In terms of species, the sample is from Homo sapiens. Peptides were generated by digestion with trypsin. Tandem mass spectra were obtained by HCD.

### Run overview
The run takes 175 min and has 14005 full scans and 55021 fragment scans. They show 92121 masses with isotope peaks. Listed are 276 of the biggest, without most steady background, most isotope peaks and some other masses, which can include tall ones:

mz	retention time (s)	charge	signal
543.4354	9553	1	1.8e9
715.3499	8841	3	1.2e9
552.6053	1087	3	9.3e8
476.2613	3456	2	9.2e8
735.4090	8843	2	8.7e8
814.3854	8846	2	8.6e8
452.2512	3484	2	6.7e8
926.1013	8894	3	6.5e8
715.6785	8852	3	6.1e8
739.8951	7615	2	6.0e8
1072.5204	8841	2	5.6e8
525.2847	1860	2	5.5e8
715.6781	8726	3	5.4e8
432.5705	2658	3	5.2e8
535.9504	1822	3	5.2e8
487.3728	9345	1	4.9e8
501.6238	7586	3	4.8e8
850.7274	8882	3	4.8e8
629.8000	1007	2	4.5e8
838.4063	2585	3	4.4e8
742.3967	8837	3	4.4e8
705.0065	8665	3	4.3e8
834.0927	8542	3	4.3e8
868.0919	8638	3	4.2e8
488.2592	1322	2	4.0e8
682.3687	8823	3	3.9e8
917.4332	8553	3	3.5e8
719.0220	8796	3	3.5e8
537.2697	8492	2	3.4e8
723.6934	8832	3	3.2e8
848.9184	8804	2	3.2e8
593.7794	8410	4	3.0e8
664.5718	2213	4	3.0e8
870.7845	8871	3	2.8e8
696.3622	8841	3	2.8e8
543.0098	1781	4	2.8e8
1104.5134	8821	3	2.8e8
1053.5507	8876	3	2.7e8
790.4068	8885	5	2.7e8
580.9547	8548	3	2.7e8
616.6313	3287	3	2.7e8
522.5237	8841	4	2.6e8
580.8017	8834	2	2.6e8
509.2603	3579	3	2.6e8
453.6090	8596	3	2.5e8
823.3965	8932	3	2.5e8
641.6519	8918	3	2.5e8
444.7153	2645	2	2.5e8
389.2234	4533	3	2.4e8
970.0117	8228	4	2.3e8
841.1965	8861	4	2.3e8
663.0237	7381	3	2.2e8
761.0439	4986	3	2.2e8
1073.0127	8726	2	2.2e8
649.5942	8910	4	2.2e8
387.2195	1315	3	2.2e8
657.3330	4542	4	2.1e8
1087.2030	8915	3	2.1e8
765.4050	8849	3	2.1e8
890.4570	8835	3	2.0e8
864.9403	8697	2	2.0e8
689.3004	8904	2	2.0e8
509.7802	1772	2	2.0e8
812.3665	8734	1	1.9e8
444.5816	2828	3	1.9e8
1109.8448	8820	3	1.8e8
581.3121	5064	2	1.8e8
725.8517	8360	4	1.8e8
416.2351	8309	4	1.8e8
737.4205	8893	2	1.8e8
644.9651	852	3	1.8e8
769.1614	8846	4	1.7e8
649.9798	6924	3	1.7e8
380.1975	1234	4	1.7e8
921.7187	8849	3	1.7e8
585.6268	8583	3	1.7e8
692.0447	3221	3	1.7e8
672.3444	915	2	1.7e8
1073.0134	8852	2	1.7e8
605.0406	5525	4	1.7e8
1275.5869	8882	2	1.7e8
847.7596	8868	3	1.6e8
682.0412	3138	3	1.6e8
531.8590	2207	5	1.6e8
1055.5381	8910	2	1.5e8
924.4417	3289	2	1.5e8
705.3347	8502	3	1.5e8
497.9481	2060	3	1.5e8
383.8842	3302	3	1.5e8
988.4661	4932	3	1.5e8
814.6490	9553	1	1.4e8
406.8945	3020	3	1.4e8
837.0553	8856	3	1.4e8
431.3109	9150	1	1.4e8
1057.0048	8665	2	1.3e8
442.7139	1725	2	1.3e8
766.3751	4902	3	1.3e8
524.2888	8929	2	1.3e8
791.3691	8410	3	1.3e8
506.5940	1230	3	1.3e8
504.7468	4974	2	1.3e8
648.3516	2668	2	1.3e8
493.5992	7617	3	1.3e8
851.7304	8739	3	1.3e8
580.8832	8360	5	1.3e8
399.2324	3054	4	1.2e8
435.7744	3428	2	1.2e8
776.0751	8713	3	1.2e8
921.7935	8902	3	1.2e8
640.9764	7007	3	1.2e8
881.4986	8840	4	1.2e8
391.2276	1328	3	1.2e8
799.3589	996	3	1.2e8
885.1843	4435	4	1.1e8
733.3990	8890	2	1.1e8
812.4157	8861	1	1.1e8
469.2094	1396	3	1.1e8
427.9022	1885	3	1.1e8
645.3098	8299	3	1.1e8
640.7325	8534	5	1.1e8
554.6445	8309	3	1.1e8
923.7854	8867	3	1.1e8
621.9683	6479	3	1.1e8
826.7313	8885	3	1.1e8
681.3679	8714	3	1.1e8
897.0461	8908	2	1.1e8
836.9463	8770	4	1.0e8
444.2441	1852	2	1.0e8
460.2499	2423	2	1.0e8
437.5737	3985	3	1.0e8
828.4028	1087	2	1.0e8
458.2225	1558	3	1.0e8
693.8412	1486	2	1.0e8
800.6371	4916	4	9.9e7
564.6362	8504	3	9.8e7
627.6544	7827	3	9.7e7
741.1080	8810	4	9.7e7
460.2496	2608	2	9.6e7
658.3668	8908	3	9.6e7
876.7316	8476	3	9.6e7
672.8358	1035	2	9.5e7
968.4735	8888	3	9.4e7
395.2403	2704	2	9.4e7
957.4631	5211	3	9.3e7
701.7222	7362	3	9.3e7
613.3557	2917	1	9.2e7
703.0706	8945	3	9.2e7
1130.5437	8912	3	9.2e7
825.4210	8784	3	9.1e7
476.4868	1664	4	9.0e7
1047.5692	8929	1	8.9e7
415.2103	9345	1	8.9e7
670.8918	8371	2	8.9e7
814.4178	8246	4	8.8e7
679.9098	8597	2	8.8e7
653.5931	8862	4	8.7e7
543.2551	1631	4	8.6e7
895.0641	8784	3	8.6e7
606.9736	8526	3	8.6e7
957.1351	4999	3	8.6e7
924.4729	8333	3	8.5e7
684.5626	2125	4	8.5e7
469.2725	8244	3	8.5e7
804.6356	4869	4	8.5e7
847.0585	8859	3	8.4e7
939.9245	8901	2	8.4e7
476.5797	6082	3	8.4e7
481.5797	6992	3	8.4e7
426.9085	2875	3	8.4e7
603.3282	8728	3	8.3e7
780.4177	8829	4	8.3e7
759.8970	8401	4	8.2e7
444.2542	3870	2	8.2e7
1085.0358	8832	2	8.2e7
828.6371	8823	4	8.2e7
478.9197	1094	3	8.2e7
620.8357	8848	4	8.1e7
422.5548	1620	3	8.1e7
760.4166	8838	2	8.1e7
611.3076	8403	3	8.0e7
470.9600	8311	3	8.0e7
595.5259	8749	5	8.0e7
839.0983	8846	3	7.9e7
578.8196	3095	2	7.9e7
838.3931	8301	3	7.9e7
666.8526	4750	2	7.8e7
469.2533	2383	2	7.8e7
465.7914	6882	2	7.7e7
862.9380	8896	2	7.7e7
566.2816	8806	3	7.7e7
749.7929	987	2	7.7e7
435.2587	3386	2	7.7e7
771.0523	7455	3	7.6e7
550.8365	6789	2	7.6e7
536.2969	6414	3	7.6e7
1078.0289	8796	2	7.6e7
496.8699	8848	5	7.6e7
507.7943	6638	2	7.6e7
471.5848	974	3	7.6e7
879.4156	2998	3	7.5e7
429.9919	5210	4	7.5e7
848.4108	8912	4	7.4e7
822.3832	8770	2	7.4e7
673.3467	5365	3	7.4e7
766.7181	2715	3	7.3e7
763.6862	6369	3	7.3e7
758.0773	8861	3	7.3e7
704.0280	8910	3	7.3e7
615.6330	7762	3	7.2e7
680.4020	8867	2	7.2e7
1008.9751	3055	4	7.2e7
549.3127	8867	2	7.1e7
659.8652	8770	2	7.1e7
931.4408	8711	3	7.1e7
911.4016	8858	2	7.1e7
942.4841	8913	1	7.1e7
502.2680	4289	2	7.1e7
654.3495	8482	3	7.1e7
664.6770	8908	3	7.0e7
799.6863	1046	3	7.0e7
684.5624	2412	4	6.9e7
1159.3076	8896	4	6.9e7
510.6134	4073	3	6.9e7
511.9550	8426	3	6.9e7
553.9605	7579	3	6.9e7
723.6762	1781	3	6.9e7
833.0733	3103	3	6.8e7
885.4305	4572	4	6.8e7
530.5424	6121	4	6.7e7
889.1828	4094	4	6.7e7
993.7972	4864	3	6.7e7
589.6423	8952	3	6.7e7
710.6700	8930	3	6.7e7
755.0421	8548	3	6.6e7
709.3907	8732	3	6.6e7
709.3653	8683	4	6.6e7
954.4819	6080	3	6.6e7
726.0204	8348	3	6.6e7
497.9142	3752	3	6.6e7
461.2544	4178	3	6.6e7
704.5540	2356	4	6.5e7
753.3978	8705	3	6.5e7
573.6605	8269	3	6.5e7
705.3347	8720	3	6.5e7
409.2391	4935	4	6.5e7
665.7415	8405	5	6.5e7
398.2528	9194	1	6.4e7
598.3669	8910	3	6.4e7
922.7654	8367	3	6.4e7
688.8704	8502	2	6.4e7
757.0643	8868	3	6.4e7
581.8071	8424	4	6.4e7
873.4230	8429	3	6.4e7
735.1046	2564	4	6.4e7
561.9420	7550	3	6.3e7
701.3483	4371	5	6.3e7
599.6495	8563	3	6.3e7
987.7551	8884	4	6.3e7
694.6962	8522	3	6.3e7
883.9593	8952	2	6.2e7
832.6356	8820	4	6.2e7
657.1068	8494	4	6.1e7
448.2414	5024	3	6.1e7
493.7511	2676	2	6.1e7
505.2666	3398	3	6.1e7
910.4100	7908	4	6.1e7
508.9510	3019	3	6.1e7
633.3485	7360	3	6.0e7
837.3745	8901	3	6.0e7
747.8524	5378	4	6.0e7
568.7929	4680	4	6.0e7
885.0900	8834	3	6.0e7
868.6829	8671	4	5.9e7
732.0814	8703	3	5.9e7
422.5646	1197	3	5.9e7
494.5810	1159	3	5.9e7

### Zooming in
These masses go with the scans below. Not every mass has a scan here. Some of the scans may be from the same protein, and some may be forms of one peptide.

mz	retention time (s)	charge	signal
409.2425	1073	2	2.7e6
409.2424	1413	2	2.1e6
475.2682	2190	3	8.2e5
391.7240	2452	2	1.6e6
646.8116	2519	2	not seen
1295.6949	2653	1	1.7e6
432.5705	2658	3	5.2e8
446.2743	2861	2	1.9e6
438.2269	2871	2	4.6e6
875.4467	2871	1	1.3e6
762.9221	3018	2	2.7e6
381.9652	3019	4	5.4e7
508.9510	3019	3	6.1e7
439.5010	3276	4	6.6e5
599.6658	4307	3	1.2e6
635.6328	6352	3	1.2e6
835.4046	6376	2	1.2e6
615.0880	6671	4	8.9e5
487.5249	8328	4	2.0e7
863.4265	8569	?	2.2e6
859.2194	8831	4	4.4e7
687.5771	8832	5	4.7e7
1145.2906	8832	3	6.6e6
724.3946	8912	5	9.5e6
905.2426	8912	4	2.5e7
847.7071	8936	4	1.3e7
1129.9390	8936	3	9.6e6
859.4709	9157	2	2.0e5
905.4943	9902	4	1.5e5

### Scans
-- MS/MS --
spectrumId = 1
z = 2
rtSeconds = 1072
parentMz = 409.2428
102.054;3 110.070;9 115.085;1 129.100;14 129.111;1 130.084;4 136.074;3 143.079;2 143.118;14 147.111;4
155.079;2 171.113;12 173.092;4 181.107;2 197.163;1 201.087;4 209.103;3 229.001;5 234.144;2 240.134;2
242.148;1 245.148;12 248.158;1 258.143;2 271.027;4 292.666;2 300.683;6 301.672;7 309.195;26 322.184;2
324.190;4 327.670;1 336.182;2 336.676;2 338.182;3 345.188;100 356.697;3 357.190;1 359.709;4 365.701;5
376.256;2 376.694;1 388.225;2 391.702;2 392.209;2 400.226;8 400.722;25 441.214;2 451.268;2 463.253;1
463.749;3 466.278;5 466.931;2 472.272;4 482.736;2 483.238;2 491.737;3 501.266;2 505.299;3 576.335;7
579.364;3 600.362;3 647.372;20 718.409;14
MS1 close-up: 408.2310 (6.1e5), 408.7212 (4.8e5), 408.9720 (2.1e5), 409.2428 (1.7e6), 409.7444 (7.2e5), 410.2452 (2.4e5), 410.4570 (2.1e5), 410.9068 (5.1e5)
Ions assigned: 102.054 imm E, 130.084 y(1)-NH3, 143.118 a(2), 147.111 y(1), 171.113 b(2), 242.148 b(3), 248.158 y(2), 324.190 y(6)²⁺, 359.709 y(7)²⁺, 376.256 y(3), 505.299 y(4), 576.335 y(5), 647.372 y(6), 718.409 y(7)
Candidates, best first:
1) VAAAEKTK (high, 99%)

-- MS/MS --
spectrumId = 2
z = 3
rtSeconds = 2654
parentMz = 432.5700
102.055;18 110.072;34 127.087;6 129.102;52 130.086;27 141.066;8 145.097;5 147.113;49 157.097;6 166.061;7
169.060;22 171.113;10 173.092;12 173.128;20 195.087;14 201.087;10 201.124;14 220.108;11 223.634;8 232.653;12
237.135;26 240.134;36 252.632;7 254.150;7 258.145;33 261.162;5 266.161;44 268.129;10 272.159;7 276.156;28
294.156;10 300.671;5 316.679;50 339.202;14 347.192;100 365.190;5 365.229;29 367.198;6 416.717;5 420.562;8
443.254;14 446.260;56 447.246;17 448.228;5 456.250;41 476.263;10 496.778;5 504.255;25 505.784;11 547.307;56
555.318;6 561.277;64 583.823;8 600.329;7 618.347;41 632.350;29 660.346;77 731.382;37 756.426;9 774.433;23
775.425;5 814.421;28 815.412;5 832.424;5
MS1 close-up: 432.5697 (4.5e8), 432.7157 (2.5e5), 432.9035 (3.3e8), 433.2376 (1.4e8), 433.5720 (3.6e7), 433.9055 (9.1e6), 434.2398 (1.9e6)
Ions assigned: 102.055 a(1), 110.072 imm H, 129.102 y(1)-H2O, 130.086 y(1)-NH3, 145.097 internal-AT-CO, 147.113 y(1), 157.097 internal-GV, 169.060 b(2)-H2O, 171.113 internal-VA, 173.092 internal-AT, 173.128 internal-TV-CO, 195.087 internal-HG, 201.087 internal-AE, 201.124 internal-TV, 223.634 y(4)²⁺, 237.135 internal-VH, 252.632 b(5)-H2O²⁺, 254.150 internal-VAT-H2O, 258.145 a(3), 268.129 b(3)-H2O, 272.159 internal-VAT, 276.156 y(2), 294.156 internal-VHG, 300.671 y(6)-H2O²⁺, 347.192 y(3), 365.190 internal-HGVA, 367.198 b(4)-H2O, 416.717 b(9)-H2O²⁺, 446.260 y(4), 447.246 y(9)-H2O²⁺, 456.250 y(9)²⁺, 496.778 y(10)-H2O²⁺, 504.255 b(5)-H2O, 505.784 y(10)²⁺, 547.307 y(5), 555.318 y(11)²⁺, 561.277 b(6)-H2O, 583.823 y(12)²⁺, 600.329 y(6)-H2O, 618.347 y(6), 660.346 b(7)-H2O, 731.382 b(8)-H2O, 756.426 y(8)-H2O, 774.433 y(8), 832.424 b(9)-H2O
Candidates, best first:
1) EGVVHGVATVAEK (high, 99%)

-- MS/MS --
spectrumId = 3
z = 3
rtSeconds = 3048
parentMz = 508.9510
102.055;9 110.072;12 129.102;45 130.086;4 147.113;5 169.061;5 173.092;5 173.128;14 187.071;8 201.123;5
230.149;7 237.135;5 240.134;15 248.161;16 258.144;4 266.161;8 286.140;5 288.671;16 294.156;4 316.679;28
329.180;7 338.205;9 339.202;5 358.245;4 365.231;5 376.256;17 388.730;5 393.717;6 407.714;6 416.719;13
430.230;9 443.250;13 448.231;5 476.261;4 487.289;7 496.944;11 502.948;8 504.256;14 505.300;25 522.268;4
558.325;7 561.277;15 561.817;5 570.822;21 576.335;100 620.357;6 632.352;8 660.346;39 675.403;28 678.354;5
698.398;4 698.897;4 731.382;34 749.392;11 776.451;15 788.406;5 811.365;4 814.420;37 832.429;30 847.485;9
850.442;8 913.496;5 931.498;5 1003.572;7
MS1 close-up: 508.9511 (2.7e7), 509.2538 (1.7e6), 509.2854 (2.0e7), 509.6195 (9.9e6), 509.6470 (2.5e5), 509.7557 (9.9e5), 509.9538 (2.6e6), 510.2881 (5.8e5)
Against scan 2, the neutral mass is about 229.14 Da heavier. Shared peaks include that scan's y(1). Moved by the same mass, divided by the ion's charge: scan 2's y(2) to 505.300 (y(4) here), y(3) to 576.335 (y(5) here), y(4) to 675.403 (y(6) here), y(4)²⁺ to 338.205 (y(6)²⁺ here), y(5) to 776.451 (y(7) here).
Ions assigned: 102.055 a(1), 110.072 imm H, 129.102 y(1)-H2O, 130.086 y(1)-NH3, 147.113 y(1), 169.061 b(2)-H2O, 173.092 internal-AT, 173.128 internal-TV-CO, 187.071 b(2), 201.123 internal-TV, 230.149 y(2)-H2O, 237.135 internal-VH, 248.161 y(2), 258.144 a(3), 286.140 b(3), 288.671 y(5)²⁺, 294.156 internal-VHG, 329.180 internal-AEK, 338.205 y(6)²⁺, 358.245 y(3)-H2O, 376.256 y(3), 388.730 y(7)²⁺, 416.719 b(9)-H2O²⁺, 430.230 internal-AEKT, 487.289 y(4)-H2O, 502.948 prec-H2O³⁺, 504.256 b(5)-H2O, 505.300 y(4), 522.268 b(5), 558.325 y(5)-H2O, 561.277 b(6)-H2O, 561.817 y(11)-H2O²⁺, 570.822 y(11)²⁺, 576.335 y(5), 620.357 y(12)²⁺, 660.346 b(7)-H2O, 675.403 y(6), 678.354 b(7), 698.398 y(14)²⁺, 698.897 y(14)²⁺ isotope, 731.382 b(8)-H2O, 749.392 b(8), 776.451 y(7), 832.429 b(9)-H2O, 847.485 y(8), 850.442 b(9), 931.498 b(10)-H2O, 1003.572 y(10)
Candidates, best first:
1) EGVVHGVATVAEKTK (high, 99%)

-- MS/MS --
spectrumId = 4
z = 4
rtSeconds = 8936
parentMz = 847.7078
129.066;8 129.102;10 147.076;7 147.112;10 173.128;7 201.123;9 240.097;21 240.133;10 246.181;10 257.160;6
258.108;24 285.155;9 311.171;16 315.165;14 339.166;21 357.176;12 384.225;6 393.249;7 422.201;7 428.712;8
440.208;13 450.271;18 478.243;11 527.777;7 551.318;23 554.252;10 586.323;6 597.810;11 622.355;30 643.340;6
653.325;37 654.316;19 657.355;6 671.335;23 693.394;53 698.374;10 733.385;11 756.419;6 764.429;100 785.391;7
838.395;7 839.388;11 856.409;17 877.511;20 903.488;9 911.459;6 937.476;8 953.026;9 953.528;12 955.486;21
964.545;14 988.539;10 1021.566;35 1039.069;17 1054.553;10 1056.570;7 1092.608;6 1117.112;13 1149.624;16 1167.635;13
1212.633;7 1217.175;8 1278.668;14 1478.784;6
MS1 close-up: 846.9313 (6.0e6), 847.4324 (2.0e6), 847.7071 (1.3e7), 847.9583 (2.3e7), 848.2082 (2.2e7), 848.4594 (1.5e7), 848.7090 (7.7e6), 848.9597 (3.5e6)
Ions assigned: 129.066 internal-GA, 129.102 y(1)-H2O, 147.112 y(1), 173.128 internal-VT-CO, 201.123 internal-VT, 240.097 b(2)-H2O, 246.181 y(2), 257.160 internal-QK, 258.108 b(2), 285.155 internal-VGGA, 315.165 internal-VTN, 339.166 b(3)-H2O, 357.176 b(3), 393.249 y(3), 450.271 y(4), 551.318 y(5), 554.252 b(5)-H2O, 622.355 y(6), 643.340 a(6), 653.325 b(6)-H2O, 671.335 b(6), 693.394 y(7), 764.429 y(8), 839.388 b(9)-NH3, 856.409 b(9), 877.511 y(9), 903.488 y(19)²⁺, 937.476 b(10)-H2O, 953.026 y(20)²⁺, 953.528 y(20)²⁺ isotope, 955.486 b(10), 964.545 y(10), 988.539 y(21)²⁺, 1021.566 y(11), 1039.069 y(22)²⁺, 1054.553 b(11), 1092.608 y(12), 1117.112 y(24)²⁺, 1149.624 y(13), 1167.635 y(25)²⁺, 1217.175 y(26)²⁺, 1278.668 y(14), 1478.784 y(16)
Candidates, best first:
1) EQVTNVGGAVVTGVTAVAQKTVEGAGSIAAATGFVK (high, 99%)

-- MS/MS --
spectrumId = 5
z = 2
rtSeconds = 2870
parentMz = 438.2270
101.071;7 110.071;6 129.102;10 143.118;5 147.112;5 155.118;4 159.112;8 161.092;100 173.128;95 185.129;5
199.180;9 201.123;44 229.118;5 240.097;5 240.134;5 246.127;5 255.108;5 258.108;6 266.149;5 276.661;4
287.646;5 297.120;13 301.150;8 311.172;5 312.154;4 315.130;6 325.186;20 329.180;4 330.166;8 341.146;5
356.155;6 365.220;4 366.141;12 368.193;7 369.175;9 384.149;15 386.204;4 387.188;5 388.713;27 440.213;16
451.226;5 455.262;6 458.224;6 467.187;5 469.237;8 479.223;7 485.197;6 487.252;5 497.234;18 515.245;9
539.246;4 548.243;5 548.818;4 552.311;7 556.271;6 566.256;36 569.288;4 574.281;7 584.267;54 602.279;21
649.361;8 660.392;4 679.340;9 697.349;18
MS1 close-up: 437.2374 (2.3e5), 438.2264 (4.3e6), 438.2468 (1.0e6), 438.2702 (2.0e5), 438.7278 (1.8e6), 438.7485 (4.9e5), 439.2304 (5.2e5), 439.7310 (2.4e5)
Ions assigned: 161.092 y(2), 173.128 a(2), 185.129 internal-IA, 201.123 b(2), 229.118 internal-VE, 240.097 internal-EGA-H2O, 258.108 internal-EGA, 312.154 b(3)-H2O, 315.130 internal-EGAG, 329.180 internal-AGSI, 330.166 b(3), 369.175 b(4)-H2O, 387.188 b(4), 440.213 b(5)-H2O, 458.224 b(5), 487.252 a(6), 497.234 b(6)-H2O, 515.245 b(6), 574.281 a(7), 584.267 b(7)-H2O, 602.279 b(7), 697.349 b(8)-H2O
Candidates, best first:
1) TVEGAGSIAA (high, 99%)

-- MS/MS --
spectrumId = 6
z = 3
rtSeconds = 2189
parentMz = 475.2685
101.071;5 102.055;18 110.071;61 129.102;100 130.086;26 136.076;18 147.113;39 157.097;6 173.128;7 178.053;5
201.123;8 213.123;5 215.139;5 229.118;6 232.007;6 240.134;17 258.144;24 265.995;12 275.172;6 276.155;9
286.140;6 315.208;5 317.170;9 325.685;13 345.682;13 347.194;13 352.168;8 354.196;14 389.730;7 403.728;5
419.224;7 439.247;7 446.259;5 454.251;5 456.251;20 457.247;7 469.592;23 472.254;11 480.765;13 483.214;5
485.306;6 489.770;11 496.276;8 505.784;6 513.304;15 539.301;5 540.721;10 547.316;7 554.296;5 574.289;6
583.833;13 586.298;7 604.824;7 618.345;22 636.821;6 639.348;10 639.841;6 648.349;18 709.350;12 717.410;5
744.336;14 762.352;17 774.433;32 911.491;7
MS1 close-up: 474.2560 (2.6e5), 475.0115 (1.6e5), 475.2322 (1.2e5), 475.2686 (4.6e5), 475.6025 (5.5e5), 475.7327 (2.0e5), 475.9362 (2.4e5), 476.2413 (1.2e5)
Relative to scan 2, the neutral mass is about 128.10 Da heavier. Recurring here: that scan's y(3), y(4), y(5), y(6), y(8), y(9)²⁺, y(10)²⁺ and y(12)²⁺.
Ions assigned: 102.055 imm E, 110.071 imm H, 129.102 y(1)-H2O, 130.086 y(1)-NH3, 147.113 y(1), 157.097 internal-GV, 173.128 internal-TV-CO, 201.123 internal-TV, 240.134 b(2)-H2O, 258.144 b(2), 276.155 y(2), 286.140 internal-EGV, 317.170 b(6)-NH3²⁺, 325.685 b(6)²⁺, 345.682 b(7)-NH3²⁺, 347.194 y(3), 354.196 b(7)²⁺, 403.728 b(8)²⁺, 439.247 b(9)²⁺, 446.259 y(4), 456.251 y(9)²⁺, 469.592 prec-NH3³⁺, 480.765 b(10)-H2O²⁺, 485.306 a(5), 489.770 b(10)²⁺, 496.276 b(5)-NH3, 505.784 y(10)²⁺, 513.304 b(5), 539.301 b(11)²⁺, 547.316 y(5), 583.833 y(12)²⁺, 618.345 y(6), 639.348 b(13)²⁺, 639.841 y(13)-NH3²⁺, 648.349 y(13)²⁺, 717.410 y(7), 774.433 y(8), 911.491 y(9)
Candidates, best first:
1) KEGVVHGVATVAEK (high, 99%)

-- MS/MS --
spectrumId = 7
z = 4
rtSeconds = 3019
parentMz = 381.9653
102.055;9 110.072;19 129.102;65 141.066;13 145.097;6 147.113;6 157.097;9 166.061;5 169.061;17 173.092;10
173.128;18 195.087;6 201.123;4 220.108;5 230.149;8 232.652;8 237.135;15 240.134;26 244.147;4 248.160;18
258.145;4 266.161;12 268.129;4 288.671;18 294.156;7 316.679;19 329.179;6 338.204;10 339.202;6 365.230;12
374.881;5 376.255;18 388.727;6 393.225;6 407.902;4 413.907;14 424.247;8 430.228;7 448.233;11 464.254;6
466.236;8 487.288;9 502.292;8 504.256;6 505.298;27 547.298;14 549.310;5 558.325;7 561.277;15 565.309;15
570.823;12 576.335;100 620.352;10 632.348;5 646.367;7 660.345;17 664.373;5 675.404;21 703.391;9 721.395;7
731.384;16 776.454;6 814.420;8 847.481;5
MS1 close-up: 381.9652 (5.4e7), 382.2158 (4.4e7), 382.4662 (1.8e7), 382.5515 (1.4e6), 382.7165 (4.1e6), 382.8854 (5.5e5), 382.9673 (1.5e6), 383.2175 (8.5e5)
The same neutral mass as scan 3, at another charge and at about the same time. The peaks in common include that scan's y(5)²⁺, y(6), y(6)²⁺, y(7), y(7)²⁺, y(8), y(11)²⁺ and y(12)²⁺.
Ions assigned: 102.055 a(1), 110.072 imm H, 129.102 y(1)-H2O, 145.097 internal-AT-CO, 147.113 y(1), 157.097 internal-GV, 169.061 b(2)-H2O, 173.092 internal-AT, 173.128 internal-TV-CO, 195.087 internal-HG, 201.123 internal-TV, 230.149 y(2)-H2O, 237.135 internal-VH, 244.147 y(4)-H2O²⁺, 248.160 y(2), 258.145 a(3), 268.129 b(3)-H2O, 288.671 y(5)²⁺, 294.156 internal-VHG, 329.179 internal-AEK, 338.204 y(6)²⁺, 376.255 y(3), 388.727 y(7)²⁺, 393.225 internal-GVVH, 413.907 y(12)³⁺, 424.247 y(8)²⁺, 430.228 internal-AEKT, 487.288 y(4)-H2O, 502.292 y(10)²⁺, 504.256 b(5)-H2O, 505.298 y(4), 558.325 y(5)-H2O, 561.277 b(6)-H2O, 570.823 y(11)²⁺, 576.335 y(5), 620.352 y(12)²⁺, 660.345 b(7)-H2O, 675.404 y(6), 731.384 b(8)-H2O, 776.454 y(7), 847.481 y(8)
Candidates, best first:
1) EGVVHGVATVAEKTK (high, 99%)

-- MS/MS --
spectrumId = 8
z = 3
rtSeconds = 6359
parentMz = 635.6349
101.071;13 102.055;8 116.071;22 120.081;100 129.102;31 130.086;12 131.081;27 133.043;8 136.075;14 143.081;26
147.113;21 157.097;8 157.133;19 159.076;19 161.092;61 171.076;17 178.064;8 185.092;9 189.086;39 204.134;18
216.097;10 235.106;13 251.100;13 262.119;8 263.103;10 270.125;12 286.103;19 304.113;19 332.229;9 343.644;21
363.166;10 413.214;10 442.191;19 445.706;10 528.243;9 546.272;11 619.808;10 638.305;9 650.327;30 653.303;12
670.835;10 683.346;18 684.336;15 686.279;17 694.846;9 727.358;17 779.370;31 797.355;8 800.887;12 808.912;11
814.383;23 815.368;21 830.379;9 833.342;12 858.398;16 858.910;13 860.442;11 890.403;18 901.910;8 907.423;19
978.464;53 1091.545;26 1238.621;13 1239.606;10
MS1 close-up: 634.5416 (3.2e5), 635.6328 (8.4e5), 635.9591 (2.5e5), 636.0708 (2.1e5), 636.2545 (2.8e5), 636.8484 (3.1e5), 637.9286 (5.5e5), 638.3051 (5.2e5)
Ions assigned: 101.071 imm Q, 102.055 imm E, 120.081 imm F, 129.102 y(1)-H2O, 130.086 y(1)-NH3, 133.043 imm C(cam), 147.113 y(1), 161.092 a(2), 171.076 b(2)-H2O, 189.086 b(2), 204.134 y(2), 216.097 internal-NT, 235.106 internal-DF-CO, 262.119 internal-FN, 263.103 internal-DF, 286.103 b(3)-H2O, 304.113 b(3), 332.229 y(3), 363.166 internal-FNT, 445.706 y(8)-NH3²⁺, 546.272 y(10)²⁺, 619.808 y(11)²⁺, 650.327 y(6), 727.358 y(13)²⁺, 779.370 y(7), 800.887 y(14)²⁺, 858.398 y(15)²⁺, 890.403 y(8)-NH3, 901.910 y(16)²⁺, 907.423 y(8), 978.464 y(9), 1091.545 y(10), 1238.621 y(11)
Candidates, best first:
1) TSDFNTFLAQEGC(cam)TKGK as its M+1 isotope (high, 99%)

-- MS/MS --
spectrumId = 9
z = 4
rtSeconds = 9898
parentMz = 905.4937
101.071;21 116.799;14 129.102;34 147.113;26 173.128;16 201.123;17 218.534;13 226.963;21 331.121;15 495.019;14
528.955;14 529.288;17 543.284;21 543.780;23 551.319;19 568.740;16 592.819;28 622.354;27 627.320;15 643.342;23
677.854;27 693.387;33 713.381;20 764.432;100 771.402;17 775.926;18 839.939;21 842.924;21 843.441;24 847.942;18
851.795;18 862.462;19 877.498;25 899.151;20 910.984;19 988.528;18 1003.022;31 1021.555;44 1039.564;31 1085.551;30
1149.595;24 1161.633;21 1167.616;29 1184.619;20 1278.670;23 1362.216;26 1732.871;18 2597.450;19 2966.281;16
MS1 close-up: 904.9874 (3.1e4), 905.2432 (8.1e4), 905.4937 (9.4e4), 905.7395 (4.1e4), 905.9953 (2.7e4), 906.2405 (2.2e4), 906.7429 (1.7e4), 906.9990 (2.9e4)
Ions assigned: 101.071 imm Q, 129.102 y(1)-H2O, 147.113 y(1), 173.128 internal-VT-CO, 201.123 internal-VT, 543.284 b(11)²⁺, 543.780 b(11)²⁺ isotope, 551.319 y(5), 592.819 b(12)²⁺, 622.354 y(6), 693.387 y(7), 764.432 y(8), 847.942 b(18)-H2O²⁺, 877.498 y(9), 988.528 y(21)²⁺, 1021.555 y(11), 1085.551 b(11), 1161.633 b(24)-NH3²⁺, 1167.616 y(25)²⁺, 1184.619 b(12), 1278.670 y(14), 1362.216 b(29)-NH3²⁺
Candidates, best first:
1) TKEQVTNVGGAVVTGVTAVAQKTVEGAGSIAAATGFVK as its M+2 isotope (fairly high, 90%)

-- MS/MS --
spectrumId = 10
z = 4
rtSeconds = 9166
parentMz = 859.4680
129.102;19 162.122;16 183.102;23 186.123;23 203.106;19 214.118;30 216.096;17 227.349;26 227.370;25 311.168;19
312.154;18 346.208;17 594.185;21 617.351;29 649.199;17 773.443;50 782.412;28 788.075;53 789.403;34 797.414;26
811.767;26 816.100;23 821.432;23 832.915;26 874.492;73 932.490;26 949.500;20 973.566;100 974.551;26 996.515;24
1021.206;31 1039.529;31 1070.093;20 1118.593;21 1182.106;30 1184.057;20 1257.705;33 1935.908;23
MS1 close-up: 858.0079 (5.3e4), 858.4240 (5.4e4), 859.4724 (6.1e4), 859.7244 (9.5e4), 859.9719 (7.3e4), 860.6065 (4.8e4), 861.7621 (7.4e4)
Ions assigned: 129.102 y(1)-H2O, 214.118 internal-VGG, 346.208 y(3), 617.351 y(6), 773.443 y(8), 821.432 b(25)³⁺, 874.492 y(9), 932.490 b(18)²⁺, 949.500 b(10), 973.566 y(10), 1182.106 b(24)²⁺, 1257.705 y(14)
Candidates, best first:
1) EGVVHGVATVAEKTKEQ(deam)VTNVGGAVVTGVTAVAQK (very low, 35%)
2) EGVVHGVATVAEKTKEQVTN(deam)VGGAVVTGVTAVAQK (very low, 30%)
3) EGVVHGVATVAEKTKEQVTNVGGAVVTGVTAVAQK as its M+1 isotope (very low, 15%)
4) something unlisted (very low, 20%)

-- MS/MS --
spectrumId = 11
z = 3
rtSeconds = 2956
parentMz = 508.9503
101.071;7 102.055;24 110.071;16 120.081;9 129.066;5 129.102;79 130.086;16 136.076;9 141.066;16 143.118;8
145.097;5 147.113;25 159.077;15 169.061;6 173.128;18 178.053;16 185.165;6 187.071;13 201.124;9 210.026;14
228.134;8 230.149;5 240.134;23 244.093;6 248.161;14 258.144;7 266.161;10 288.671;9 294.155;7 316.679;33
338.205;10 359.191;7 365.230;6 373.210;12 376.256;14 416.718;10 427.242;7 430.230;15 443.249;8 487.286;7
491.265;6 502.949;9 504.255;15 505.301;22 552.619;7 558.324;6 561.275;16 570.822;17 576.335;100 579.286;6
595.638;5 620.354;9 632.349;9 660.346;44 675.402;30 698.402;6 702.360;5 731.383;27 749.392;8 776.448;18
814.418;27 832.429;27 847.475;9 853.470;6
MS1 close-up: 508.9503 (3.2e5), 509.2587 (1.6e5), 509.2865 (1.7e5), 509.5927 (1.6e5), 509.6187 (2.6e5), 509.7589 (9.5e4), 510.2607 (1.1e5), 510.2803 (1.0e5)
Same precursor as scan 3, but 2 min earlier. The peaks in common include that scan's y(5), y(5)²⁺, y(6), y(6)²⁺, y(7), y(11)²⁺, y(12)²⁺ and y(14)²⁺.
Ions assigned: 102.055 a(1), 110.071 imm H, 129.102 y(1)-H2O, 130.086 y(1)-NH3, 147.113 y(1), 159.077 a(2), 169.061 b(2)-H2O, 173.128 internal-TV-CO, 187.071 b(2), 201.124 internal-TV, 228.134 internal-GVA, 230.149 y(2)-H2O, 248.161 y(2), 258.144 a(3), 288.671 y(5)²⁺, 294.155 internal-VHG, 338.205 y(6)²⁺, 359.191 internal-EKT, 376.256 y(3), 416.718 b(9)-H2O²⁺, 430.230 internal-AEKT, 487.286 y(4)-H2O, 502.949 prec-H2O³⁺, 504.255 b(5)-H2O, 505.301 y(4), 558.324 y(5)-H2O, 561.275 b(6)-H2O, 570.822 y(11)²⁺, 576.335 y(5), 579.286 b(6), 620.354 y(12)²⁺, 660.346 b(7)-H2O, 675.402 y(6), 698.402 y(14)²⁺, 731.383 b(8)-H2O, 749.392 b(8), 776.448 y(7), 832.429 b(9)-H2O
Candidates, best first:
1) EGVVHGVATVAEKTK (high, 99%)

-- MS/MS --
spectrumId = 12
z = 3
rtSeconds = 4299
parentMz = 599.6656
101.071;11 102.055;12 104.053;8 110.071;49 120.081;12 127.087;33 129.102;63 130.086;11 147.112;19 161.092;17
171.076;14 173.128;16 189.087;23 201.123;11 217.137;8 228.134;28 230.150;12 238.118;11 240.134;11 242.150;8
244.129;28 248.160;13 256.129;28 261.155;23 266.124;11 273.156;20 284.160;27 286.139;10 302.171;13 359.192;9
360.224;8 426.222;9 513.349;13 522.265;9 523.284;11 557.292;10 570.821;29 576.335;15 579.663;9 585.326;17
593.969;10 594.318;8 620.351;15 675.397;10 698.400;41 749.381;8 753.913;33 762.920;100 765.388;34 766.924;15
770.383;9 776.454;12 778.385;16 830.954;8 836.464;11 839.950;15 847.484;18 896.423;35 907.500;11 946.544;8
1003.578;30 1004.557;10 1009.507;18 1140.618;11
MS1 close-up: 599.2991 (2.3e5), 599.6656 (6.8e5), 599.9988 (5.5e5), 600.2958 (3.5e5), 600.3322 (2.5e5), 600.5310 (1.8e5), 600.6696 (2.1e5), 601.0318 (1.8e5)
Ions assigned: 102.055 imm E, 110.071 imm H, 129.102 y(1)-H2O, 130.086 y(1)-NH3, 147.112 y(1), 173.128 internal-TV-CO, 201.123 internal-TV, 228.134 internal-GVA, 230.150 y(2)-H2O, 248.160 y(2), 256.129 b(2)-NH3, 273.156 b(2), 286.139 internal-EGV, 359.192 internal-EKT, 426.222 b(8)²⁺, 570.821 y(11)²⁺, 576.335 y(5), 620.351 y(12)²⁺, 675.397 y(6), 698.400 y(14)²⁺, 753.913 y(15)-H2O²⁺, 762.920 y(15)²⁺, 776.454 y(7), 847.484 y(8), 946.544 y(9), 1003.578 y(10), 1140.618 y(11)
Candidates, best first:
1) (carb)-TKEGVVHGVATVAEKTK (low, 40%)
2) TK(carb)EGVVHGVATVAEKTK (very low, 35%)
3) something unlisted (very low, 25%)

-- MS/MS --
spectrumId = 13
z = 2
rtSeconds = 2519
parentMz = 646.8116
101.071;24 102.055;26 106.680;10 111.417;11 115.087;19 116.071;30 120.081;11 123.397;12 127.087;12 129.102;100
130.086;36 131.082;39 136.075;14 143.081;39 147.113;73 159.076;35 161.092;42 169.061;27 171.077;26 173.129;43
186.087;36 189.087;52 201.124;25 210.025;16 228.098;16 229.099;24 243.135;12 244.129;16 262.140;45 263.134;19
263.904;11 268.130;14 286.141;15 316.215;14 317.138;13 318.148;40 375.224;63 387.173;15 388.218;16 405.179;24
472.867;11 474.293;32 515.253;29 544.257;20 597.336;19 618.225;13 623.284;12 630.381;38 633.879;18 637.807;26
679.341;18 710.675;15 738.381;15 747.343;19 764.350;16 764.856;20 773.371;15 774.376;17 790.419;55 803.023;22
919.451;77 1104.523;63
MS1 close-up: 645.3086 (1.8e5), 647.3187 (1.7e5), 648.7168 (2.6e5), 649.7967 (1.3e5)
Ions assigned: 101.071 imm Q, 102.055 imm E, 129.102 y(1)-H2O, 130.086 y(1)-NH3, 131.082 internal-TG-CO, 147.113 y(1), 159.076 internal-TG, 161.092 a(2), 171.077 b(2)-H2O, 186.087 internal-GQ, 189.087 b(2), 228.098 b(3)-H2O, 244.129 y(2)-H2O, 262.140 y(2), 375.224 y(3), 474.293 y(4), 515.253 y(9)-H2O²⁺, 544.257 y(10)-NH3²⁺, 630.381 y(6), 637.807 prec-H2O²⁺, 790.419 y(7), 919.451 y(8), 1104.523 y(10)
Candidates, best first:
1) STGQEC(cam)GVVLDK (high, 99%)

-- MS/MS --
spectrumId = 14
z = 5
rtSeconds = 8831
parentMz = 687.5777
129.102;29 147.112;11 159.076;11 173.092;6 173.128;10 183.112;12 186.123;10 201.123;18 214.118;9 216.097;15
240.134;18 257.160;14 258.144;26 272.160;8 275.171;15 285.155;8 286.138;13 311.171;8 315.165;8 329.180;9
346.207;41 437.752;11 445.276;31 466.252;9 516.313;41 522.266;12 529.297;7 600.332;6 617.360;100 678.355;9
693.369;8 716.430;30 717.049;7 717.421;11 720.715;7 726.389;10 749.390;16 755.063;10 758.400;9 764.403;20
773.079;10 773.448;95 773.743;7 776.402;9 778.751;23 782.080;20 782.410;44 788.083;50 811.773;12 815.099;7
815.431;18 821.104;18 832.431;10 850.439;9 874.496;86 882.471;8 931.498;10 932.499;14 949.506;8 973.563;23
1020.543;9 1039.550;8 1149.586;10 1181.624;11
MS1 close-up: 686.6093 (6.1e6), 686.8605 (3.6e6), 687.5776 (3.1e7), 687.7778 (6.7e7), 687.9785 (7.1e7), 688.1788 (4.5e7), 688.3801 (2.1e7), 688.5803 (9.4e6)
Relative to scan 3, the neutral mass is about 1909.02 Da heavier. Shared peaks include scan 3's b(3), b(5), b(7), b(8), b(9) and y(1).
Ions assigned: 129.102 y(1)-H2O, 147.112 y(1), 159.076 a(2), 173.092 internal-AT, 173.128 internal-TV-CO, 183.112 internal-TV-H2O, 186.123 internal-NV-CO, 201.123 internal-TV, 214.118 internal-NV, 216.097 internal-TN, 257.160 y(2)-H2O, 258.144 a(3), 272.160 internal-VAT, 275.171 y(2), 285.155 internal-VGGA, 286.138 b(3), 315.165 internal-VTN, 329.180 y(3)-NH3, 346.207 y(3), 437.752 y(9)²⁺, 445.276 y(4), 466.252 b(10)-H2O²⁺, 516.313 y(5), 522.266 b(5), 600.332 y(6)-NH3, 617.360 y(6), 678.355 b(7), 693.369 b(20)³⁺, 716.430 y(7), 726.389 b(21)³⁺, 749.390 b(8), 764.403 b(23)³⁺, 773.448 y(8), 788.083 b(24)³⁺, 821.104 b(25)³⁺, 832.431 b(9)-H2O, 850.439 b(9), 874.496 y(9), 882.471 b(17)²⁺, 931.498 b(10)-H2O, 949.506 b(10), 973.563 y(10), 1020.543 b(11), 1039.550 b(20)²⁺, 1149.586 b(12), 1181.624 b(24)²⁺
Candidates, best first:
1) EGVVHGVATVAEKTKEQVTNVGGAVVTGVTAVAQK (high, 99%)

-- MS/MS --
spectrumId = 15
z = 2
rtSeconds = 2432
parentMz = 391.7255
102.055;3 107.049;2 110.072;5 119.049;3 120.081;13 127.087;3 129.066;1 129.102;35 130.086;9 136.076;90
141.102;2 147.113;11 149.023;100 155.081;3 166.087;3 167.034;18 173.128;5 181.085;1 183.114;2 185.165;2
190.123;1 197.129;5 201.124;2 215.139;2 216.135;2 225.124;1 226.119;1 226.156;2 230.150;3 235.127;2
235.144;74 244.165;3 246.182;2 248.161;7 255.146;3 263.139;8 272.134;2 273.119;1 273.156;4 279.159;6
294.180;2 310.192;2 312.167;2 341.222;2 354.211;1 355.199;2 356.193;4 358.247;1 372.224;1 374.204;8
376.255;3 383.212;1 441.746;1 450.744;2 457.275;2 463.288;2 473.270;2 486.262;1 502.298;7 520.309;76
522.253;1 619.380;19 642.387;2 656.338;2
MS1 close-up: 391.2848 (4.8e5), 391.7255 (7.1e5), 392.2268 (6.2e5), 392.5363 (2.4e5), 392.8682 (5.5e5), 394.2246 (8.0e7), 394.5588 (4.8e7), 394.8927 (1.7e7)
Ions assigned: 129.102 y(1)-H2O, 130.086 y(1)-NH3, 136.076 imm Y, 147.113 y(1), 216.135 internal-SK, 230.150 y(2)-H2O, 235.144 a(2), 248.161 y(2), 255.146 internal-GSK-H2O, 263.139 b(2), 273.156 internal-GSK, 310.192 y(6)²⁺, 358.247 y(3)-H2O, 372.224 internal-VGSK, 374.204 internal-GSKT, 376.255 y(3), 383.212 prec-NH3²⁺, 463.288 y(4), 502.298 y(5)-H2O, 520.309 y(5), 619.380 y(6)
Candidates, best first:
1) YVGSKTK (fairly high, 90%)

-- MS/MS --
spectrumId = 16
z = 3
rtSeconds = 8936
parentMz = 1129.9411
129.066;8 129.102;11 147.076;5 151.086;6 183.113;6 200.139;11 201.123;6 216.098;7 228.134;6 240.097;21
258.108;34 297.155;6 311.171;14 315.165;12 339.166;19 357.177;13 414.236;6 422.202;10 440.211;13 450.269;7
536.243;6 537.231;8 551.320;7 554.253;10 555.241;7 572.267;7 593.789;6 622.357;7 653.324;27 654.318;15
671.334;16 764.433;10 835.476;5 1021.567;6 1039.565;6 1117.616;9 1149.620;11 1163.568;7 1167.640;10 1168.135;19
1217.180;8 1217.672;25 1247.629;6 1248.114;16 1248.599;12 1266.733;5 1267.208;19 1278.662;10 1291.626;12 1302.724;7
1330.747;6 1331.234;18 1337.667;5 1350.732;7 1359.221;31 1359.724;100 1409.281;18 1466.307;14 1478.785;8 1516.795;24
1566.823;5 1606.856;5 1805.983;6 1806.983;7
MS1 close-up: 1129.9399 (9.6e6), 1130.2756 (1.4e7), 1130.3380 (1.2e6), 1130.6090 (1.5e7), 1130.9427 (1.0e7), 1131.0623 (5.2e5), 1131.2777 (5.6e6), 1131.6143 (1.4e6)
The same neutral mass as scan 4, at another charge and at about the same time. Shared peaks include that scan's y(6), y(8), y(11), y(13), y(14), y(16), y(25)²⁺ and y(26)²⁺.
Ions assigned: 129.066 internal-GA, 129.102 y(1)-H2O, 183.113 internal-VT-H2O, 200.139 internal-QV-CO, 201.123 internal-VT, 216.098 internal-TN, 228.134 internal-QV, 240.097 b(2)-H2O, 258.108 b(2), 297.155 internal-VTN-H2O, 315.165 internal-VTN, 339.166 b(3)-H2O, 357.177 b(3), 414.236 internal-VTNV, 440.211 b(4)-H2O, 450.269 y(4), 551.320 y(5), 554.253 b(5)-H2O, 555.241 b(5)-NH3, 572.267 b(5), 622.357 y(6), 653.324 b(6)-H2O, 654.318 b(6)-NH3, 671.334 b(6), 764.433 y(8), 1021.567 y(11), 1149.620 y(13), 1167.640 y(25)²⁺, 1168.135 y(25)²⁺ isotope, 1217.180 y(26)²⁺, 1247.629 b(27)-NH3²⁺, 1278.662 y(14), 1330.747 y(29)²⁺, 1350.732 y(30)-NH3²⁺, 1359.221 y(30)²⁺, 1359.724 y(15)-H2O, 1478.785 y(16), 1606.856 y(17), 1805.983 y(19), 1806.983 y(19) isotope
Candidates, best first:
1) EQVTNVGGAVVTGVTAVAQKTVEGAGSIAAATGFVK (fairly high, 90%)

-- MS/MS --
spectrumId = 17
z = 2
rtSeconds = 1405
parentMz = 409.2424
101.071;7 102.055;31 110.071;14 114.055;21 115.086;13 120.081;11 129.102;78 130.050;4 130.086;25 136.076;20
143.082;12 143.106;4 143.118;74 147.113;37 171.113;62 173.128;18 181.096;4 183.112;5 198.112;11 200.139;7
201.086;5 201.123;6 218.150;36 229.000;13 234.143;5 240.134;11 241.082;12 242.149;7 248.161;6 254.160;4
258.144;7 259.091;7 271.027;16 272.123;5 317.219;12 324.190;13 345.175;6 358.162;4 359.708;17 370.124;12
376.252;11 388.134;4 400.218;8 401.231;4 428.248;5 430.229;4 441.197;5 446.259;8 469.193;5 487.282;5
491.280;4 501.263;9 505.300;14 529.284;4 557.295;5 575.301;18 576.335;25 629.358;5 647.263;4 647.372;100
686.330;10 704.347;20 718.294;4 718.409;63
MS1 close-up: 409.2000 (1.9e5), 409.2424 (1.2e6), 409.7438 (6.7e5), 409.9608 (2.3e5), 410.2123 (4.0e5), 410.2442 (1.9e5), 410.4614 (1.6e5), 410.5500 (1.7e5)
The same precursor as scan 1, but 6 min later. The peaks in common include that scan's y(2), y(3), y(4), y(5), y(6), y(6)²⁺, y(7) and y(7)²⁺.
Ions assigned: 102.055 imm E, 115.086 internal-AA-CO, 129.102 y(1)-H2O, 130.086 y(1)-NH3, 143.082 internal-AA, 143.118 a(2), 147.113 y(1), 171.113 b(2), 201.086 internal-AE, 240.134 internal-EK-H2O, 242.149 b(3), 248.161 y(2), 258.144 internal-EK, 272.123 internal-AAE, 324.190 y(6)²⁺, 359.708 y(7)²⁺, 376.252 y(3), 400.218 internal-AAEK, 430.229 internal-AEKT, 487.282 y(4)-H2O, 505.300 y(4), 576.335 y(5), 629.358 y(6)-H2O, 647.372 y(6), 718.409 y(7)
Candidates, best first:
1) VAAAEKTK (high, 99%)

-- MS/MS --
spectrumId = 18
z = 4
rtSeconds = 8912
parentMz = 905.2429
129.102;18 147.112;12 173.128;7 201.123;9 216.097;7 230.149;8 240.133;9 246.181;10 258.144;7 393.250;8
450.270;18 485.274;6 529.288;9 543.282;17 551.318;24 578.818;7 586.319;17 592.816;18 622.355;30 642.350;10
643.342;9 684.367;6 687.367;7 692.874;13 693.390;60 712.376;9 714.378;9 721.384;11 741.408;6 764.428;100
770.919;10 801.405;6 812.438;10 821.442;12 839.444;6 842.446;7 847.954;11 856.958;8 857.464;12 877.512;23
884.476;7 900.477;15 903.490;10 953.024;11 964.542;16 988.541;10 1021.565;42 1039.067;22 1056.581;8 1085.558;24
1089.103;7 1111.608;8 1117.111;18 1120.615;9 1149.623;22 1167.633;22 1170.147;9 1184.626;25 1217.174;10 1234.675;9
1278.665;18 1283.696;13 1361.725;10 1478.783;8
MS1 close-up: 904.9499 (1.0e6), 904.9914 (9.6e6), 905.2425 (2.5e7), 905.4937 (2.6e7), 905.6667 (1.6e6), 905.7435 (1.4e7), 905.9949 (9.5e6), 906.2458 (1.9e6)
Ions assigned: 129.102 y(1)-H2O, 147.112 y(1), 173.128 internal-VT-CO, 201.123 internal-VT, 216.097 internal-TN, 230.149 b(2), 240.133 internal-KE-H2O, 246.181 y(2), 258.144 internal-KE, 393.250 y(3), 450.270 y(4), 485.274 internal-KEQV, 543.282 b(11)²⁺, 551.318 y(5), 586.319 b(5), 592.816 b(12)²⁺, 622.355 y(6), 642.350 b(13)²⁺, 684.367 b(14)-NH3²⁺, 687.367 b(6), 692.874 b(14)²⁺, 693.390 y(7), 712.376 b(15)-H2O²⁺, 721.384 b(15)²⁺, 764.428 y(8), 770.919 b(16)²⁺, 801.405 b(7), 812.438 b(17)-H2O²⁺, 821.442 b(17)²⁺, 847.954 b(18)-H2O²⁺, 856.958 b(18)²⁺, 857.464 b(18)²⁺ isotope, 877.512 y(9), 900.477 b(8), 903.490 y(19)²⁺, 953.024 y(20)²⁺, 964.542 y(10), 988.541 y(21)²⁺, 1021.565 y(11), 1039.067 y(22)²⁺, 1085.558 b(11), 1111.608 b(23)-H2O²⁺, 1117.111 y(24)²⁺, 1120.615 b(23)²⁺, 1149.623 y(13), 1167.633 y(25)²⁺, 1170.147 b(24)²⁺, 1184.626 b(12), 1217.174 y(26)²⁺, 1234.675 b(25)²⁺, 1278.665 y(14), 1283.696 b(13), 1361.725 b(29)-H2O²⁺, 1478.783 y(16)
Candidates, best first:
1) TKEQVTNVGGAVVTGVTAVAQKTVEGAGSIAAATGFVK as its M+1 isotope (high, 99%)

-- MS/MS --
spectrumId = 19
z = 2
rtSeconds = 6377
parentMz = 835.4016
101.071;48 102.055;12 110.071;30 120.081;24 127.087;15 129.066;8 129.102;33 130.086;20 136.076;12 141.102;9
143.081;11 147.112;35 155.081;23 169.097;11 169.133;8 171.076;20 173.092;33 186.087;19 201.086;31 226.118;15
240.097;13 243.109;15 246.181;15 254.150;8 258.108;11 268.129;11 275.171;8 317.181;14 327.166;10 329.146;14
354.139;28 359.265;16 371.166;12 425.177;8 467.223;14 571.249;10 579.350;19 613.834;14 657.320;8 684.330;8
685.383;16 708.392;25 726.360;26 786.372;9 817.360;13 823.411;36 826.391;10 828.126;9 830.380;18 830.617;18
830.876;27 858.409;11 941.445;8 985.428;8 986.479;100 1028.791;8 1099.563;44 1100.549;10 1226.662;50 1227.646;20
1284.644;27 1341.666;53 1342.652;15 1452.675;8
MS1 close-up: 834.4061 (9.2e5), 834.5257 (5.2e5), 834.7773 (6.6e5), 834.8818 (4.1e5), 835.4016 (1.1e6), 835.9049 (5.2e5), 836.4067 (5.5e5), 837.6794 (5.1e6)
Ions assigned: 101.071 imm Q, 102.055 imm E, 129.102 y(1)-H2O, 130.086 y(1)-NH3, 136.076 imm Y, 147.112 y(1), 173.092 a(2), 186.087 internal-QG, 201.086 b(2), 240.097 internal-EQ-H2O, 243.109 internal-QGG, 246.181 y(2), 258.108 internal-EQ, 329.146 b(3), 359.265 y(3), 371.166 internal-QGGQ, 425.177 b(5)-H2O, 571.249 b(6), 579.350 y(5), 684.330 b(7), 708.392 y(6), 726.360 y(13)-H2O²⁺, 823.411 y(7), 986.479 y(8), 1099.563 y(9), 1284.644 y(11), 1341.666 y(12)
Candidates, best first:
1) AEQGGQIYDEGYLVK (high, 99%)

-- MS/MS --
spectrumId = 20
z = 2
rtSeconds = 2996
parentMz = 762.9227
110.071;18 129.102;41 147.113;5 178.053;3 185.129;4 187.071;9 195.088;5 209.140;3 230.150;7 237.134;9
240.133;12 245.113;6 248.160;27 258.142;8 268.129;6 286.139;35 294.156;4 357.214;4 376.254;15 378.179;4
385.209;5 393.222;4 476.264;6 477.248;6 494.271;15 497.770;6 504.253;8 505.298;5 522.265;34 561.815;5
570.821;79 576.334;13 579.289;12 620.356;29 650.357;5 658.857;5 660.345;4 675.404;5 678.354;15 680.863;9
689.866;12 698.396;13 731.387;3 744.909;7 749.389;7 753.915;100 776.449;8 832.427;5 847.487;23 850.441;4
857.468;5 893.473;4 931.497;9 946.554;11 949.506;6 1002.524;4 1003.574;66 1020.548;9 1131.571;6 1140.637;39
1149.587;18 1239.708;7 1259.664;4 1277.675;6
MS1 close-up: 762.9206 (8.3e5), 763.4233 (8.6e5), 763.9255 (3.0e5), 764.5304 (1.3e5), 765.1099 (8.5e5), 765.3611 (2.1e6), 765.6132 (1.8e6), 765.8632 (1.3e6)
The same neutral mass as scan 3, at another charge. Recurring here: scan 3's y(5), y(6), y(7), y(8), y(10), y(11)²⁺, y(12)²⁺ and y(14)²⁺.
Ions assigned: 110.071 imm H, 129.102 y(1)-H2O, 147.113 y(1), 187.071 b(2), 195.088 internal-HG, 209.140 internal-VH-CO, 230.150 y(2)-H2O, 237.134 internal-VH, 248.160 y(2), 258.142 a(3), 268.129 b(3)-H2O, 286.139 b(3), 294.156 internal-VHG, 357.214 a(4), 376.254 y(3), 385.209 b(4), 393.222 internal-GVVH, 494.271 a(5), 504.253 b(5)-H2O, 505.298 y(4), 522.265 b(5), 561.815 y(11)-H2O²⁺, 570.821 y(11)²⁺, 576.334 y(5), 579.289 b(6), 620.356 y(12)²⁺, 650.357 a(7), 660.345 b(7)-H2O, 675.404 y(6), 678.354 b(7), 680.863 b(14)-H2O²⁺, 689.866 b(14)²⁺, 698.396 y(14)²⁺, 731.387 b(8)-H2O, 749.389 b(8), 753.915 prec-H2O²⁺, 776.449 y(7), 832.427 b(9)-H2O, 847.487 y(8), 850.441 b(9), 931.497 b(10)-H2O, 946.554 y(9), 949.506 b(10), 1002.524 b(11)-H2O, 1003.574 y(10), 1020.548 b(11), 1131.571 b(12)-H2O, 1140.637 y(11), 1149.587 b(12), 1239.708 y(12), 1259.664 b(13)-H2O, 1277.675 b(13)
Candidates, best first:
1) EGVVHGVATVAEKTK (high, 99%)

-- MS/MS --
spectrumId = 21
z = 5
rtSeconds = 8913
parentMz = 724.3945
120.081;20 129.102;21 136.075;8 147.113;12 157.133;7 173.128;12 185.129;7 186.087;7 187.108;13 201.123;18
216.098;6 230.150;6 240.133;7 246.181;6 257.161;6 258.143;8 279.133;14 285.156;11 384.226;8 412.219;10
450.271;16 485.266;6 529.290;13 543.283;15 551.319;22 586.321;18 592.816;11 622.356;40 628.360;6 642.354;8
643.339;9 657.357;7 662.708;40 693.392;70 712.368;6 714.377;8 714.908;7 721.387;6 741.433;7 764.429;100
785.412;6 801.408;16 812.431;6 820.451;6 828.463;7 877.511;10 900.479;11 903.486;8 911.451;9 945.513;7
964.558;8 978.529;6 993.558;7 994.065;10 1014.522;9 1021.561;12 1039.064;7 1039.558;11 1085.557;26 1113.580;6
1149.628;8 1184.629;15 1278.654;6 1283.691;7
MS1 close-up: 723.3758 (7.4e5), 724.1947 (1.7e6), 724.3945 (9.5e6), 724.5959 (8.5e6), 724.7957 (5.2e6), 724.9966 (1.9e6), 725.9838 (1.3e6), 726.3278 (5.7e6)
Ions assigned: 120.081 imm F, 129.102 y(1)-H2O, 147.113 y(1), 157.133 internal-IA-CO, 173.128 internal-VT-CO, 185.129 internal-IA, 186.087 internal-GGA, 201.123 internal-VT, 216.098 internal-TN, 230.150 b(2), 240.133 internal-KE-H2O, 246.181 y(2), 257.161 internal-QK, 258.143 internal-KE, 285.156 internal-VGGA, 450.271 y(4), 543.283 b(11)²⁺, 551.319 y(5), 586.321 b(5), 592.816 b(12)²⁺, 622.356 y(6), 642.354 b(13)²⁺, 693.392 y(7), 721.387 b(15)²⁺, 764.429 y(8), 801.408 b(7), 812.431 b(17)-H2O²⁺, 877.511 y(9), 900.479 b(8), 903.486 y(19)²⁺, 1014.522 b(10), 1021.561 y(11), 1039.064 y(22)²⁺, 1039.558 y(22)²⁺ isotope, 1085.557 b(11), 1149.628 y(13), 1184.629 b(12), 1278.654 y(14), 1283.691 b(13)
Candidates, best first:
1) TKEQVTNVGGAVVTGVTAVAQKTVEGAGSIAAATGFVK as its M+1 isotope (high, 98%)

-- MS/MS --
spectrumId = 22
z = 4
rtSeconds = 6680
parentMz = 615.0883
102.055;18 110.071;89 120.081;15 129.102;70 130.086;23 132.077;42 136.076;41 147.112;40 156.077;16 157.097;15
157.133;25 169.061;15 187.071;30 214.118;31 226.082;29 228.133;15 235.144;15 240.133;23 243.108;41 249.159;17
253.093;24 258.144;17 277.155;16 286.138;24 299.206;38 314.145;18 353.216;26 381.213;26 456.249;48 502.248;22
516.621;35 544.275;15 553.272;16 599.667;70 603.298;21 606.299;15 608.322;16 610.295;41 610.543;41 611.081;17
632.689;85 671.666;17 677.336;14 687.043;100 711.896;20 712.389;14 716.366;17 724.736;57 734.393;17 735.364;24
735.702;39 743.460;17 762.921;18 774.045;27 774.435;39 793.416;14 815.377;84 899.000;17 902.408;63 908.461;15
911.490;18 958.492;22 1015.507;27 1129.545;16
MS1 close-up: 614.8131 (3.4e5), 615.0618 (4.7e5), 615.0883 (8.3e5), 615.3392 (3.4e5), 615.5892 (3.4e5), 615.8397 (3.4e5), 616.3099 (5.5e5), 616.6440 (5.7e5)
Against scan 6, this peptide measures about 1033.54 Da heavier. Shared peaks include that scan's y(1), y(8), y(9) and y(9)²⁺.
Ions assigned: 102.055 a(1), 110.071 imm H, 129.102 y(1)-H2O, 130.086 y(1)-NH3, 136.076 imm Y, 147.112 y(1), 157.097 internal-GV, 169.061 b(2)-H2O, 187.071 b(2), 228.133 internal-GVA, 249.159 internal-LY-CO, 258.144 a(3), 277.155 internal-LY, 286.138 b(3), 381.213 b(4)-H2O, 456.249 y(9)²⁺, 544.275 b(5)-H2O, 599.667 y(18)³⁺, 632.689 y(19)³⁺, 687.043 y(20)³⁺, 712.389 y(14)²⁺, 724.736 y(21)³⁺, 762.921 y(15)²⁺, 774.435 y(8), 899.000 y(18)²⁺, 911.490 y(9)
Candidates, best first:
1) EGVLYVGSKTKEGVVHGVATVAEK (fairly high, 90%)

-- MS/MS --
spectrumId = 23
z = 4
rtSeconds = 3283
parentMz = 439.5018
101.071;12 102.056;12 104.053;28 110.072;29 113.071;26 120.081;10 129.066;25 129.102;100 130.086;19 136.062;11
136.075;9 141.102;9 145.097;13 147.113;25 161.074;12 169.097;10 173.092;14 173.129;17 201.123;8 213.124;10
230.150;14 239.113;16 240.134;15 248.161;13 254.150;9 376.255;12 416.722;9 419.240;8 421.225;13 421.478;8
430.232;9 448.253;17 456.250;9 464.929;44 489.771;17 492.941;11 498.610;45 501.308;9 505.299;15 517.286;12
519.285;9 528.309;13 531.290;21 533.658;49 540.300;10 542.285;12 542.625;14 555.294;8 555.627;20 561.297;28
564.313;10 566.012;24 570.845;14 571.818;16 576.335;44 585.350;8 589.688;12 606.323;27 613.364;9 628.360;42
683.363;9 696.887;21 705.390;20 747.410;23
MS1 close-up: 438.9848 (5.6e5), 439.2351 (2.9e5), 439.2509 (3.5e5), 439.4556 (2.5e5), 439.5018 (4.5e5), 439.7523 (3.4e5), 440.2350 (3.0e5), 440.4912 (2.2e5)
Ions assigned: 102.056 imm E, 110.072 imm H, 129.102 y(1)-H2O, 130.086 y(1)-NH3, 147.113 y(1), 213.124 b(2)-NH3, 230.150 b(2), 248.161 y(2), 376.255 y(3), 489.771 b(10)²⁺, 505.299 y(4), 531.290 b(11)-H2O²⁺, 540.300 b(11)²⁺, 576.335 y(5)
Candidates, best first:
1) TKEGVVHGVATVAEKTK as its M+1 isotope (high, 99%)

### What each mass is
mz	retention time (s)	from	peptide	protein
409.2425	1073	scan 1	VAAAEKTK	SNCA (or a close relative)
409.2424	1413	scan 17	VAAAEKTK	SNCA (or a close relative)
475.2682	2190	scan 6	KEGVVHGVATVAEK	SNCA
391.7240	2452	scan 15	YVGSKTK	SNCA
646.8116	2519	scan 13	STGQEC(cam)GVVLDK	AARS1
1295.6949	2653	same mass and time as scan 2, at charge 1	EGVVHGVATVAEK	SNCA
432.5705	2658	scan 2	EGVVHGVATVAEK	SNCA
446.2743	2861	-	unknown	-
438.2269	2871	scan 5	TVEGAGSIAA	SNCA
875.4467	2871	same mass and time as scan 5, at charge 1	TVEGAGSIAA	SNCA
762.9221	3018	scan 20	EGVVHGVATVAEKTK	SNCA
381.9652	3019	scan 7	EGVVHGVATVAEKTK	SNCA
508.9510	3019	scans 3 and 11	EGVVHGVATVAEKTK	SNCA
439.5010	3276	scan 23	TKEGVVHGVATVAEKTK as its M+1 isotope	SNCA
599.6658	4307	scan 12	(carb)-TKEGVVHGVATVAEKTK (only a guess)	SNCA, if the peptide is right
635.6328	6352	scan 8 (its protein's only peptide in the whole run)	TSDFNTFLAQEGC(cam)TKGK as its M+1 isotope	CHORDC1 (rests on one peptide)
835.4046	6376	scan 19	AEQGGQIYDEGYLVK	AARS1
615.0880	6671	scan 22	EGVLYVGSKTKEGVVHGVATVAEK	SNCA
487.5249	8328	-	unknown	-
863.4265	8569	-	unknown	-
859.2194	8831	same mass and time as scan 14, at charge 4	EGVVHGVATVAEKTKEQVTNVGGAVVTGVTAVAQK	SNCA
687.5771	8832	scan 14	EGVVHGVATVAEKTKEQVTNVGGAVVTGVTAVAQK	SNCA
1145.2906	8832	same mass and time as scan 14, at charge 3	EGVVHGVATVAEKTKEQVTNVGGAVVTGVTAVAQK	SNCA
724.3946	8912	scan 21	TKEQVTNVGGAVVTGVTAVAQKTVEGAGSIAAATGFVK as its M+1 isotope	SNCA
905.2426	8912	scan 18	TKEQVTNVGGAVVTGVTAVAQKTVEGAGSIAAATGFVK as its M+1 isotope	SNCA
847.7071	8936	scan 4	EQVTNVGGAVVTGVTAVAQKTVEGAGSIAAATGFVK	SNCA
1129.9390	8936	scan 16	EQVTNVGGAVVTGVTAVAQKTVEGAGSIAAATGFVK	SNCA
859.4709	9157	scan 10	EGVVHGVATVAEKTKEQ(deam)VTNVGGAVVTGVTAVAQK (modification uncertain)	SNCA
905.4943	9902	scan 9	TKEQVTNVGGAVVTGVTAVAQKTVEGAGSIAAATGFVK as its M+2 isotope	SNCA

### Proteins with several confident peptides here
- Scans 1, 2, 3, 4, 5, 6, 7, 9, 10, 11, 14, 15, 16, 17, 18, 20, 21, 22 and 23: 11 peptides of Alpha-synuclein (SNCA, P37840). These scans cover residues 16-23 and 35-96 of its 140 residues. 1 of the peptides could also come from a close relative. Scan 12 may belong here too.
- Scans 13 and 19: 2 peptides of Alanine--tRNA ligase, cytoplasmic (AARS1, P49588). These scans cover residues 520-531 and 536-550 of its 968 residues.